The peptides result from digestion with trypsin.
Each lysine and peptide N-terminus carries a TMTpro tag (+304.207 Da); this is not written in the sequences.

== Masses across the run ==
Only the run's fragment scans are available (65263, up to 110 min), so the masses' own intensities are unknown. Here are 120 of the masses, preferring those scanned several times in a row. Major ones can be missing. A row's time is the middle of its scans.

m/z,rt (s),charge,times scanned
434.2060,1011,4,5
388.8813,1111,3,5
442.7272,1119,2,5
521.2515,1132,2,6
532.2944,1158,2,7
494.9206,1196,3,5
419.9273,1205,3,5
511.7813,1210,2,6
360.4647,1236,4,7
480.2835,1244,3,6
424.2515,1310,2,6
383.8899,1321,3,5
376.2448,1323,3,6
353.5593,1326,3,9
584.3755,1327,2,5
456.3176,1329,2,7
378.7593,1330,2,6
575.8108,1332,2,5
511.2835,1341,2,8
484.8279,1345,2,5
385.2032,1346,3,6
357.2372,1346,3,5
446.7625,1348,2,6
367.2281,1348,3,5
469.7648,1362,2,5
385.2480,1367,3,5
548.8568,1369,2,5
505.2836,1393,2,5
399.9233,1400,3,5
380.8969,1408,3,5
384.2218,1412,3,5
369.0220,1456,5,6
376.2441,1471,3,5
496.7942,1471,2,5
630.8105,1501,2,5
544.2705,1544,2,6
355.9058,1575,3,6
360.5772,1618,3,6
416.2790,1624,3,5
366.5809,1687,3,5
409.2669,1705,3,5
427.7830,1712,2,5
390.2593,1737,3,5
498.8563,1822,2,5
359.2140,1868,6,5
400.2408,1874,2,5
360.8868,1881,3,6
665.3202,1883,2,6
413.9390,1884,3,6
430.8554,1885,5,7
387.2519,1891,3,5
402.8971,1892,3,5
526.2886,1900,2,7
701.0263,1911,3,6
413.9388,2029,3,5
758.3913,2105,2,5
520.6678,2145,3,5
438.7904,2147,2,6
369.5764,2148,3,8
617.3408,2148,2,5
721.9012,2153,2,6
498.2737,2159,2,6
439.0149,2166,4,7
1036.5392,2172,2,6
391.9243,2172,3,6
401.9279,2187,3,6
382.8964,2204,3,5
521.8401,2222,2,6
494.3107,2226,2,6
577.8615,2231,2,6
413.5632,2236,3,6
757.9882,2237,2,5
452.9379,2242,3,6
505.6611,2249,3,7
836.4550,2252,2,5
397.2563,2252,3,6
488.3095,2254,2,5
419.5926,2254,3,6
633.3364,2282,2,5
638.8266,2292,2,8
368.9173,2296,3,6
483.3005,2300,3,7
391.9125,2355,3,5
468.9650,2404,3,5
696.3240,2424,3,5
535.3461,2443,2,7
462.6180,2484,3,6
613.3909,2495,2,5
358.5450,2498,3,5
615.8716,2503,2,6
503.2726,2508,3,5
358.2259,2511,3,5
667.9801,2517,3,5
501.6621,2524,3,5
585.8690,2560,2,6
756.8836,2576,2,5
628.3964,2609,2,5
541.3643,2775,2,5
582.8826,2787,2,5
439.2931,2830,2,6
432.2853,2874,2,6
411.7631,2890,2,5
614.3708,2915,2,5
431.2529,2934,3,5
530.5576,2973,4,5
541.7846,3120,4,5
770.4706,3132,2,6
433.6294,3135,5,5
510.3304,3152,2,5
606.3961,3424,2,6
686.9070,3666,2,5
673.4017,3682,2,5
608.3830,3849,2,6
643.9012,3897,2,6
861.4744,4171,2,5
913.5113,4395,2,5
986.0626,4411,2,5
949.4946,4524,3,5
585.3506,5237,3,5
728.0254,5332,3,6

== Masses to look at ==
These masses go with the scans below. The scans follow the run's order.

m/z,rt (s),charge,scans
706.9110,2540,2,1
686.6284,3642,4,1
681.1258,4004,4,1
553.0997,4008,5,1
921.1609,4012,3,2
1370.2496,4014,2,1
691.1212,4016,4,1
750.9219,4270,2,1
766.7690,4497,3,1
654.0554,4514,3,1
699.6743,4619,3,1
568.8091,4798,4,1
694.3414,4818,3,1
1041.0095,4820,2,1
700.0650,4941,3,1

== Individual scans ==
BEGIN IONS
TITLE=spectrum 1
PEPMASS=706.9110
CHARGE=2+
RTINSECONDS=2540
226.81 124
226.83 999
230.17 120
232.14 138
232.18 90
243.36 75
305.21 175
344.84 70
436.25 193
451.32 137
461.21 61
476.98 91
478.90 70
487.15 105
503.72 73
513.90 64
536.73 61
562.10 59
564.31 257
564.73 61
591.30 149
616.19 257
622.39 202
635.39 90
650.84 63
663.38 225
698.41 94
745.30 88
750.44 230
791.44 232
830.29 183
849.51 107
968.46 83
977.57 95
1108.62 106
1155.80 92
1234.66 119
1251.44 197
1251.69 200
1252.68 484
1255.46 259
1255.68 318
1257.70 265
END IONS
Proposed sequence: MQVQGNK
P(correct): 99%
Peak identities:
mz,ion
305.21,cleaved tag
436.25,b1
451.32,y1
564.31,b2
622.39,y3
635.39,a3
663.38,b3
750.44,y4
791.44,b4
849.51,y5
977.57,y6

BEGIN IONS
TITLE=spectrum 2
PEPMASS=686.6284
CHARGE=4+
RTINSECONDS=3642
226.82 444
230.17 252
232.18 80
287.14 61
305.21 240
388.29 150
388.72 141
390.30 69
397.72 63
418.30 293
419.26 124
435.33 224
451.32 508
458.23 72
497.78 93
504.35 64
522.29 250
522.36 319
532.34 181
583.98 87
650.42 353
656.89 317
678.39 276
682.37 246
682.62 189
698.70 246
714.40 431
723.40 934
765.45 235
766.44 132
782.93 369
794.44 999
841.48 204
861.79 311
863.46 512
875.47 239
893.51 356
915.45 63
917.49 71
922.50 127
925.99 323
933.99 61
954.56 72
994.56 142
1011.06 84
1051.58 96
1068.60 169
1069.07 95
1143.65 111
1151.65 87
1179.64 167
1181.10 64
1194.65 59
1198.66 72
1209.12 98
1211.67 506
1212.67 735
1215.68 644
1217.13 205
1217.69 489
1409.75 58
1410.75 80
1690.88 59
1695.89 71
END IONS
Proposed sequence: LW(+3.99)DAVTGQHDKDDQAK
P(correct): 90%
Peak identities:
mz,ion
287.14,internal-TGQ
305.21,cleaved tag
390.30,a1
418.30,b1
451.32,y1
504.35,y2-H2O
522.29,y8^3+
522.36,y2
583.98,y10^3+
650.42,y3
656.89,y6^2+
682.37,parent-NH3^4+
682.62,parent-NH3^4+ 13C
698.70,b13^3+
714.40,y7^2+
723.40,b3
766.44,a4
782.93,y8^2+
794.44,b4
875.47,y10^2+
893.51,b5
925.99,y11^2+
994.56,b6
1011.06,y13^2+
1179.64,b8

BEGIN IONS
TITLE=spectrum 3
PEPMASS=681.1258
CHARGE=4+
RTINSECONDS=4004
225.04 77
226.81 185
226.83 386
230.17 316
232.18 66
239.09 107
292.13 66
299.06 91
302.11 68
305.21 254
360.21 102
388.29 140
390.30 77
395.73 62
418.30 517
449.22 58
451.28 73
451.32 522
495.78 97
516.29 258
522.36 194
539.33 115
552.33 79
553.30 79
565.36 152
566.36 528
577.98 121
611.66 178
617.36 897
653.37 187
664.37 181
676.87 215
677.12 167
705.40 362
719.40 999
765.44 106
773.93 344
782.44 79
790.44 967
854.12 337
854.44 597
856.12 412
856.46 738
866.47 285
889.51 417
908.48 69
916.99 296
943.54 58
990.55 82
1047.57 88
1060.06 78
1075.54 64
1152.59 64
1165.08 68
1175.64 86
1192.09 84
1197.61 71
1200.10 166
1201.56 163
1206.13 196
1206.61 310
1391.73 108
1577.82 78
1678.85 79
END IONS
Proposed sequence: LWDAVTGQHD(-18.01)KDDQAK
P(correct): 45%
Not ruled out: LWDAVTGQHDKD(-18.01)DQAK (confidence 45%); something unlisted (confidence 10%)
Same sequence; the site is what is uncertain.
Peak identities for the first candidate:
mz,ion
302.11,internal-WD
305.21,cleaved tag
390.30,a1
418.30,b1
451.32,y1
516.29,y8^3+
522.36,y2
577.98,y10^3+
611.66,y11^3+
676.87,parent-NH3^4+
677.12,parent-NH3^4+ 13C
705.40,y7^2+
719.40,b3
765.44,y4
773.93,y8^2+
790.44,b4
866.47,y10^2+
889.51,b5
908.48,y11-NH3^2+
916.99,y11^2+
990.55,b6
1047.57,b7
1152.59,y15^2+
1175.64,b8

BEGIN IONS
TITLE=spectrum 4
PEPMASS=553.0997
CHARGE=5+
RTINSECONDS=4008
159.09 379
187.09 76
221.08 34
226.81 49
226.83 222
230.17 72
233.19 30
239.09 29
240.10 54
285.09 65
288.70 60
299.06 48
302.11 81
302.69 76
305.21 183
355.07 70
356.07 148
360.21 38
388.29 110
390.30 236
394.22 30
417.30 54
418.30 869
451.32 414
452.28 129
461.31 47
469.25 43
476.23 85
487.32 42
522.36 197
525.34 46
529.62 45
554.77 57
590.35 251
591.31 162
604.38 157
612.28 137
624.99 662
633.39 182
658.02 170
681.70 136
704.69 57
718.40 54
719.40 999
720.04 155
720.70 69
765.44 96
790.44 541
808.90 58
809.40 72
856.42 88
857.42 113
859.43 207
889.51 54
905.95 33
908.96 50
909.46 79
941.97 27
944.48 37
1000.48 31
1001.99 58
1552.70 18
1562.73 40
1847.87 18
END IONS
Relative to scan 2, this peptide measures about 17.98 Da heavier. Recurring here: that scan's b1, y1 and y2. Moved by the same mass, divided by the ion's charge: that scan's b13^3+ to 704.69.
Proposed sequence: LWDAVTGQHDKDDQAK plus a sodium ion in place of a proton (+21.982 Da), site not determined
P(correct): 90%
Peak identities:
mz,ion
159.09,imm. W
302.11,internal-WD
305.21,cleaved tag
390.30,a1
418.30,b1
451.32,y1
522.36,y2
529.62,y8^3+
591.31,y10^3+
604.38,b2
624.99,y11^3+
633.39,y3-NH3
658.02,y12^3+
681.70,y13^3+
704.69,b13^3+
719.40,b3
720.04,y14^3+
765.44,y4
790.44,b4
889.51,b5

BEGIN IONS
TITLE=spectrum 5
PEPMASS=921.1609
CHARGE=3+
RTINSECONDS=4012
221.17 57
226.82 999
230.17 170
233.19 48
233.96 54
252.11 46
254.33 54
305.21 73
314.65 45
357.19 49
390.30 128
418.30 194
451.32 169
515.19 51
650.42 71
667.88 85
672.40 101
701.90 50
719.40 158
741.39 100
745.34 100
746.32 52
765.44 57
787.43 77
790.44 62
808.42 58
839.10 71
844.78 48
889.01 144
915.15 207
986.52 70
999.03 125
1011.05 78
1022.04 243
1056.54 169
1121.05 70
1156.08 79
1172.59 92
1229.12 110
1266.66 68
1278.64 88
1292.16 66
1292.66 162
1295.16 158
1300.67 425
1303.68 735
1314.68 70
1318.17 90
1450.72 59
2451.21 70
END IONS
Proposed sequence: LWDAVTGQHDKDDQAK with a sodium ion in place of a proton (+21.982 Da); the site is not settled
P(correct): 40%
Not ruled out: something unlisted (confidence 60%)
Peak identities:
mz,ion
305.21,cleaved tag
390.30,a1
418.30,b1
451.32,y1
650.42,y3
667.88,y6^2+
719.40,b3
765.44,y4
790.44,b4
915.15,parent-H2O^3+
986.52,y12^2+
999.03,b12^2+
1022.04,y13^2+
1056.54,b13^2+
1156.08,b15^2+
1172.59,y15^2+

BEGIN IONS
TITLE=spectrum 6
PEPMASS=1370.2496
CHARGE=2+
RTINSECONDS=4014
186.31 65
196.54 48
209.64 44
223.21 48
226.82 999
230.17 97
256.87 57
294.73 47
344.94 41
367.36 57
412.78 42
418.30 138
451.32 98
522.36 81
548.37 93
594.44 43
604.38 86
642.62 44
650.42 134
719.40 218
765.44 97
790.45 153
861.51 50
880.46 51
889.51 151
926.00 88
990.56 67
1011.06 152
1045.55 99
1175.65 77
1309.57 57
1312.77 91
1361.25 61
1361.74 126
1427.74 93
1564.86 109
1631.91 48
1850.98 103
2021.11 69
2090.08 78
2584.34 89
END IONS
Compared with scan 2, the neutral mass is about 4.00 Da lighter. Shared peaks include scan 2's b1, y1, y2, y3, y11^2+ and y13^2+. Moved by the same mass: that scan's b3 to 719.40, b4 to 790.45, b5 to 889.51, b6 to 990.56, b8 to 1175.65.
Proposed sequence: LWDAVTGQHDKDDQAK
P(correct): 99%
Peak identities:
mz,ion
418.30,b1
451.32,y1
522.36,y2
604.38,b2
650.42,y3
719.40,b3
765.44,y4
790.45,b4
861.51,a5
880.46,y5
889.51,b5
926.00,y11^2+
990.56,b6
1011.06,y13^2+
1045.55,b13^2+
1175.65,b8
1312.77,y6
1361.25,parent-H2O^2+
1361.74,parent-NH3^2+
1427.74,b10
1564.86,y8
1850.98,y11
2021.11,y13
2090.08,b13

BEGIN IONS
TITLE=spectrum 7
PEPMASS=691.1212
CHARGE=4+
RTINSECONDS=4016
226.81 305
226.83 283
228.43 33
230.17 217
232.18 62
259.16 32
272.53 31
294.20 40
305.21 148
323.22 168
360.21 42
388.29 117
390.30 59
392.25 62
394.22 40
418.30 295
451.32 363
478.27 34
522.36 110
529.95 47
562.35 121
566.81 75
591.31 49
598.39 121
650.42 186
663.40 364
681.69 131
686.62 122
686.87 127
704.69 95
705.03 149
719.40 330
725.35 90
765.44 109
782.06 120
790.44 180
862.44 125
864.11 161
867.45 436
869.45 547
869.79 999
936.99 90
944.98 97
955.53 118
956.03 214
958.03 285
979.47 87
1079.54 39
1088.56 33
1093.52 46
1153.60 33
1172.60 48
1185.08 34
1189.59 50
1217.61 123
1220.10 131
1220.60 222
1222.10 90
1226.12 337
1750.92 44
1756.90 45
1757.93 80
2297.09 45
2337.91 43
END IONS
Same neutral mass as scan 4, at another charge and at about the same time. Shared peaks include that scan's b3, b4, b13^3+, y1, y2, y4, y10^3+ and y13^3+.
Proposed sequence: LWDAVTGQHDKDDQAK + a sodium ion in place of a proton (+21.982 Da) (site open)
P(correct): 90%
Peak identities:
mz,ion
305.21,cleaved tag
390.30,a1
418.30,b1
451.32,y1
522.36,y2
591.31,y10^3+
650.42,y3
681.69,y13^3+
686.62,parent-H2O^4+
686.87,parent-NH3^4+
704.69,b13^3+
705.03,b13^3+ 13C
719.40,b3
725.35,b10^2+
765.44,y4
782.06,y15^3+
790.44,b4
936.99,y11^2+
1079.54,y14^2+
1172.60,y15^2+

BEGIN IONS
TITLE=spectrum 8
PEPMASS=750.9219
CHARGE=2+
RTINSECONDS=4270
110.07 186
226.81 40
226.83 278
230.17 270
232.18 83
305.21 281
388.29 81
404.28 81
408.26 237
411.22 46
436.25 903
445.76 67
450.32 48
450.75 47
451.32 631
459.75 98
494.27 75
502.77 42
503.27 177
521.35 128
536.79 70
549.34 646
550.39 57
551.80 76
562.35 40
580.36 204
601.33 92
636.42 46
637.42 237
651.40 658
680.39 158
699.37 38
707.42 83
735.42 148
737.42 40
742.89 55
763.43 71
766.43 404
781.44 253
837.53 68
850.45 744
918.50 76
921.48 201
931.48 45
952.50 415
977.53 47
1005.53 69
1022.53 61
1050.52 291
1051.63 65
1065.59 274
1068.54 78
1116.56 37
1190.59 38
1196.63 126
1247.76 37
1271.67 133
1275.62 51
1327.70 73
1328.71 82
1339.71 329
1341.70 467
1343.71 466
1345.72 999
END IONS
Proposed sequence: MIWDAEK
P(correct): 99%
Peak identities:
mz,ion
305.21,cleaved tag
408.26,a1
436.25,b1
451.32,y1
521.35,a2
549.34,b2
562.35,y2-H2O
580.36,y2
651.40,y3
707.42,a3
735.42,b3
766.43,y4
850.45,b4
921.48,b5
952.50,y5
1022.53,a6
1050.52,b6
1065.59,y6

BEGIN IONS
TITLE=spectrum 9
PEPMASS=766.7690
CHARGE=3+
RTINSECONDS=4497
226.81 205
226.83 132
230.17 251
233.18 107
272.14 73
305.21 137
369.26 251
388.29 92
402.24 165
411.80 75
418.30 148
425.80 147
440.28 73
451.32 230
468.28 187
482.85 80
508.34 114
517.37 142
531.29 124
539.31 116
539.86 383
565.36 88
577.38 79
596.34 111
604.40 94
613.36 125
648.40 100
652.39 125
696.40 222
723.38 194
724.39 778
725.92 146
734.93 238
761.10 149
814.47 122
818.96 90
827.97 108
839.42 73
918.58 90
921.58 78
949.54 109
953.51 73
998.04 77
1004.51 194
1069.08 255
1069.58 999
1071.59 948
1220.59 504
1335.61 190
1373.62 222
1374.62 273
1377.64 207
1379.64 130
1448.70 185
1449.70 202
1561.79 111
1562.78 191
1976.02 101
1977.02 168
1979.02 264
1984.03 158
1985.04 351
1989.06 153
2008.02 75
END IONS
Proposed sequence: KILDSESSWIELNR
P(correct): 99%
Peak identities:
mz,ion
272.14,y2-NH3
305.21,cleaved tag
369.26,b1^2+
402.24,y3
425.80,b2^2+
531.29,y4
539.86,b4^2+
725.92,b8-H2O^2+
734.93,b8^2+
761.10,parent-NH3^3+
818.96,b9-H2O^2+
827.97,b9^2+
1004.51,y8
1220.59,y10
1335.61,y11
1448.70,y12
1449.70,y12 13C
1561.79,y13
1562.78,y13 13C

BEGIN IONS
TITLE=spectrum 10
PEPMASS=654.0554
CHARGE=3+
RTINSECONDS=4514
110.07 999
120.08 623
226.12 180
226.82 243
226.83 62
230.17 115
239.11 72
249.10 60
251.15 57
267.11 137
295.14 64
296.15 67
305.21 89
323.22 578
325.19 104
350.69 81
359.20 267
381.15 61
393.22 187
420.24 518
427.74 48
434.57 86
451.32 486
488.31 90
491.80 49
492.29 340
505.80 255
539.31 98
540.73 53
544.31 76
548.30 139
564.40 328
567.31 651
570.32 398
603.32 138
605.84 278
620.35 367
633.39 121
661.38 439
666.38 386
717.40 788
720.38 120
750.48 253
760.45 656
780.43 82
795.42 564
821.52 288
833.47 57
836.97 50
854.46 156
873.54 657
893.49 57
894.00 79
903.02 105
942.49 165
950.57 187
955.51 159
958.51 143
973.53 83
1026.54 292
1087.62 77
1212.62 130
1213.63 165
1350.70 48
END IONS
Proposed sequence: GEGLVLHEAWLK
P(correct): 99%
Peak identities:
mz,ion
110.07,imm. H
305.21,cleaved tag
451.32,y1
505.80,b7^2+
544.31,y6^2+
548.30,b3
564.40,y2
570.32,b8^2+
605.84,b9^2+
633.39,a4
661.38,b4
750.48,y3
760.45,b5
821.52,y4
873.54,b6
950.57,y5
1087.62,y6

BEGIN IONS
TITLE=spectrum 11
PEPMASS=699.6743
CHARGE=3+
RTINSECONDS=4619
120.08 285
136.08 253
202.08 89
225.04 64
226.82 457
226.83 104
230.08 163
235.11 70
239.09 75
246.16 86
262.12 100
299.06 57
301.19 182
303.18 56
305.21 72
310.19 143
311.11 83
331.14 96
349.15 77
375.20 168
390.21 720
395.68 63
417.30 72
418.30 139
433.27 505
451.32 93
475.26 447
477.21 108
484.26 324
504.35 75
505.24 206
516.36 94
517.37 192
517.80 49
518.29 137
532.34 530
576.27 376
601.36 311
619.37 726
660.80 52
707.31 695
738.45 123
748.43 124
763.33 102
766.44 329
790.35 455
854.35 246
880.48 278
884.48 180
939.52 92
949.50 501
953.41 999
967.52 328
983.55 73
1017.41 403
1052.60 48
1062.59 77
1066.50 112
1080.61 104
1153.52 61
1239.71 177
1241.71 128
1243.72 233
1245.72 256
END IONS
Proposed sequence: QVSFNSIYM(+15.99)MADSGAR
P(correct): 95%
Peak identities:
mz,ion
120.08,imm. F
136.08,imm. Y
202.08,internal-NS
235.11,internal-SF
246.16,y2
262.12,internal-FN
303.18,y3
305.21,cleaved tag
311.11,internal-YM(+15.99)
331.14,internal-SFN-H2O
349.15,internal-SFN
390.21,y4
433.27,b1
504.35,a2
505.24,y5
532.34,b2
576.27,y6
601.36,b3-H2O
619.37,b3
707.31,y7
738.45,a4
748.43,b4-H2O
766.44,b4
790.35,y8-CH4SO
854.35,y8
880.48,b5
939.52,a6
949.50,b6-H2O
953.41,y9-CH4SO
967.52,b6
1017.41,y9
1052.60,a7
1062.59,b7-H2O
1066.50,y10-CH4SO
1080.61,b7

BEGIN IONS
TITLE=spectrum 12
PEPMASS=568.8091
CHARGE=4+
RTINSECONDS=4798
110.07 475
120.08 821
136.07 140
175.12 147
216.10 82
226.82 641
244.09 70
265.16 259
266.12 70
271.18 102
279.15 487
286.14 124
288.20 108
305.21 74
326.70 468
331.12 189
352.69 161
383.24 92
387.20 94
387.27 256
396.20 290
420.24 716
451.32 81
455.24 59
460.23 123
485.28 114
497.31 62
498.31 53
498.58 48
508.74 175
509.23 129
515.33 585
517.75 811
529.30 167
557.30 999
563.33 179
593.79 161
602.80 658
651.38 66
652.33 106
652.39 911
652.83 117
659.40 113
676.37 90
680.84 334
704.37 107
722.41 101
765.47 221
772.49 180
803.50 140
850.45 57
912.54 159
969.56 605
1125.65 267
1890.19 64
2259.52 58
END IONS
Proposed sequence: DHFSQDLGVGFIHQVLR
P(correct): 99%
Peak identities:
mz,ion
110.07,imm. H
120.08,imm. F
175.12,y1
216.10,internal-SQ
244.09,internal-QD
266.12,internal-HQ
271.18,y2-NH3
279.15,b2^2+
286.14,internal-DLG
288.20,y2
305.21,cleaved tag
326.70,y5^2+
331.12,internal-SQD
352.69,b3^2+
383.24,y6^2+
387.20,b4-H2O^2+
387.27,y3
396.20,b4^2+
420.24,b1
455.24,internal-GFIH
460.23,b5^2+
485.28,y8^2+
497.31,y4-H2O
508.74,b6-H2O^2+
509.23,b6-NH3^2+
515.33,y4
517.75,b6^2+
529.30,a2
557.30,b2
563.33,y10^2+
593.79,b8-H2O^2+
602.80,b8^2+
652.33,b9^2+
652.39,y5
652.83,b9^2+ 13C
676.37,a3
680.84,b10^2+
704.37,b3
765.47,y6
912.54,y7
969.56,y8
1125.65,y10

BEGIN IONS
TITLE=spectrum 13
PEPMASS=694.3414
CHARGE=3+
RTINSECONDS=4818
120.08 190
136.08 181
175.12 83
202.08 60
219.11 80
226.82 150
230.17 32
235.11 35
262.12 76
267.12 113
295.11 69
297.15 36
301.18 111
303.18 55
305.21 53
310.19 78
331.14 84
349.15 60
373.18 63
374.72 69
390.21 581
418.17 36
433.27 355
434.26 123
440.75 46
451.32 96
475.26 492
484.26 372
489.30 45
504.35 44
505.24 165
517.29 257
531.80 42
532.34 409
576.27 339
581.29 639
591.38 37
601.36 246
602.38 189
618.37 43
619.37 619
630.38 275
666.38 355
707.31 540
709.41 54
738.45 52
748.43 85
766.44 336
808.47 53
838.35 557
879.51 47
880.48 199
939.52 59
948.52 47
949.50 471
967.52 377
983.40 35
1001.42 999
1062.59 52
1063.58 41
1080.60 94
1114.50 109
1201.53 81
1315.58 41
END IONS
Against scan 11, this peptide measures about 16.00 Da lighter. The peaks in common include that scan's b5, b6, b7, y3, y4, y5, y6 and y7. Moved by the same mass: that scan's y8 to 838.35, y9 to 1001.42.
Proposed sequence: QVSFNSIYMMADSGAR
P(correct): 99%
Peak identities:
mz,ion
120.08,imm. F
136.08,imm. Y
175.12,y1
202.08,internal-NS
235.11,internal-SF
262.12,internal-FN
267.12,internal-YM-CO
295.11,internal-YM
303.18,y3
305.21,cleaved tag
331.14,internal-SFN-H2O
349.15,internal-SFN
373.18,y4-NH3
390.21,y4
433.27,b1
504.35,a2
505.24,y5
532.34,b2
576.27,y6
591.38,a3
601.36,b3-H2O
619.37,b3
707.31,y7
738.45,a4
748.43,b4-H2O
766.44,b4
838.35,y8
880.48,b5
939.52,a6
949.50,b6-H2O
967.52,b6
983.40,y9-H2O
1001.42,y9
1062.59,b7-H2O
1063.58,b7-NH3
1080.60,b7
1114.50,y10
1201.53,y11
1315.58,y12

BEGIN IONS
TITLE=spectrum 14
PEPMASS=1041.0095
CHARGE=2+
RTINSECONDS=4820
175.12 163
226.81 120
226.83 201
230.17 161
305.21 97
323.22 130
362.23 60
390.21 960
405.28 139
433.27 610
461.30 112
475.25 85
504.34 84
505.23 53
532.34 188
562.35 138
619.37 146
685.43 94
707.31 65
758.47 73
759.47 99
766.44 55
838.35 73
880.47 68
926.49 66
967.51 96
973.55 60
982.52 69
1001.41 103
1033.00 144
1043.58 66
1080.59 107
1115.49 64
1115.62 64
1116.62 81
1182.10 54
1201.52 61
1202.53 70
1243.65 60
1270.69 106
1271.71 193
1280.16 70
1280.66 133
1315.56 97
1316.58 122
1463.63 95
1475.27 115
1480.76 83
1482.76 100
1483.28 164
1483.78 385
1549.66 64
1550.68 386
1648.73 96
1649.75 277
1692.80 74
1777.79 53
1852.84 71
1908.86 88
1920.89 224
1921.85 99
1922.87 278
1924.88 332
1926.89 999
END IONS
Same neutral mass as scan 13, at another charge and at about the same time. Recurring here: that scan's y1, y4, y5, y7, y8, y9, y11 and y12.
Proposed sequence: QVSFNSIYMMADSGAR
P(correct): 99%
Peak identities:
mz,ion
175.12,y1
305.21,cleaved tag
390.21,y4
405.28,a1
433.27,b1
504.34,a2
505.23,y5
532.34,b2
619.37,b3
707.31,y7
766.44,b4
838.35,y8
880.47,b5
967.51,b6
1001.41,y9
1080.59,b7
1201.52,y11
1202.53,y11 13C
1243.65,b8
1315.56,y12
1549.66,y14
1648.73,y15

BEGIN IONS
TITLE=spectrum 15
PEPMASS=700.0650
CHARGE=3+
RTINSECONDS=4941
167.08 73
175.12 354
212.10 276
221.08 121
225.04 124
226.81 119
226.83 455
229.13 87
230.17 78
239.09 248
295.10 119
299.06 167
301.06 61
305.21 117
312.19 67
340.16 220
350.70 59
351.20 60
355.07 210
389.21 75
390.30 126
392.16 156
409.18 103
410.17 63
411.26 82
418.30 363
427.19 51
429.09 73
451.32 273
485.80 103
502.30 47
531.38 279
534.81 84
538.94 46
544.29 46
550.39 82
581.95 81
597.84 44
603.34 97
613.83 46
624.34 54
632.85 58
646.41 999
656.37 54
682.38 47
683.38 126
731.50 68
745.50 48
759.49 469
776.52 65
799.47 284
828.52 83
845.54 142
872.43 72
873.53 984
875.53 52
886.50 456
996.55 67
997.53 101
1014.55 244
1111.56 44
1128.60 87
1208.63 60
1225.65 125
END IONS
Proposed sequence: LIDLNPNQSVPTLVDR
P(correct): 99%
Peak identities:
mz,ion
175.12,y1
212.10,internal-NP
305.21,cleaved tag
312.19,internal-PTL
340.16,internal-PNQ
350.70,y6^2+
389.21,y3
390.30,a1
411.26,internal-VPTL
418.30,b1
427.19,internal-PNQS
502.30,y4
531.38,b2
603.34,y5
646.41,b3
682.38,y6-H2O
683.38,y6-NH3
731.50,a4
759.49,b4
799.47,y7
845.54,a5
873.53,b5
886.50,y8
996.55,y9-H2O
997.53,y9-NH3
1014.55,y9
1111.56,y10-NH3
1128.60,y10
1208.63,y11-NH3
1225.65,y11

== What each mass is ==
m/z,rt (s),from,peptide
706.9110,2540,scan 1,MQVQGNK
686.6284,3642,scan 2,LW(+3.99)DAVTGQHDKDDQAK
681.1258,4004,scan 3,LWDAVTGQHD(-18.01)KDDQAK (site uncertain)
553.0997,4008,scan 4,LWDAVTGQHDKDDQAK + a sodium ion in place of a proton (+21.982 Da) (site open)
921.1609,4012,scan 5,"LWDAVTGQHDKDDQAK, carrying a sodium ion in place of a proton (+21.982 Da) at an undetermined site (only a guess)"
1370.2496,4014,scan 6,LWDAVTGQHDKDDQAK
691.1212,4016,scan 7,"LWDAVTGQHDKDDQAK and a sodium ion in place of a proton (+21.982 Da), position not fixed by the fragments"
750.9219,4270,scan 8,MIWDAEK
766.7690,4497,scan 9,KILDSESSWIELNR
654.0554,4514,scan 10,GEGLVLHEAWLK
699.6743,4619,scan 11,QVSFNSIYM(+15.99)MADSGAR
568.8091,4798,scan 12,DHFSQDLGVGFIHQVLR
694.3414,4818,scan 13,QVSFNSIYMMADSGAR
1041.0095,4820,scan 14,QVSFNSIYMMADSGAR
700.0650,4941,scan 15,LIDLNPNQSVPTLVDR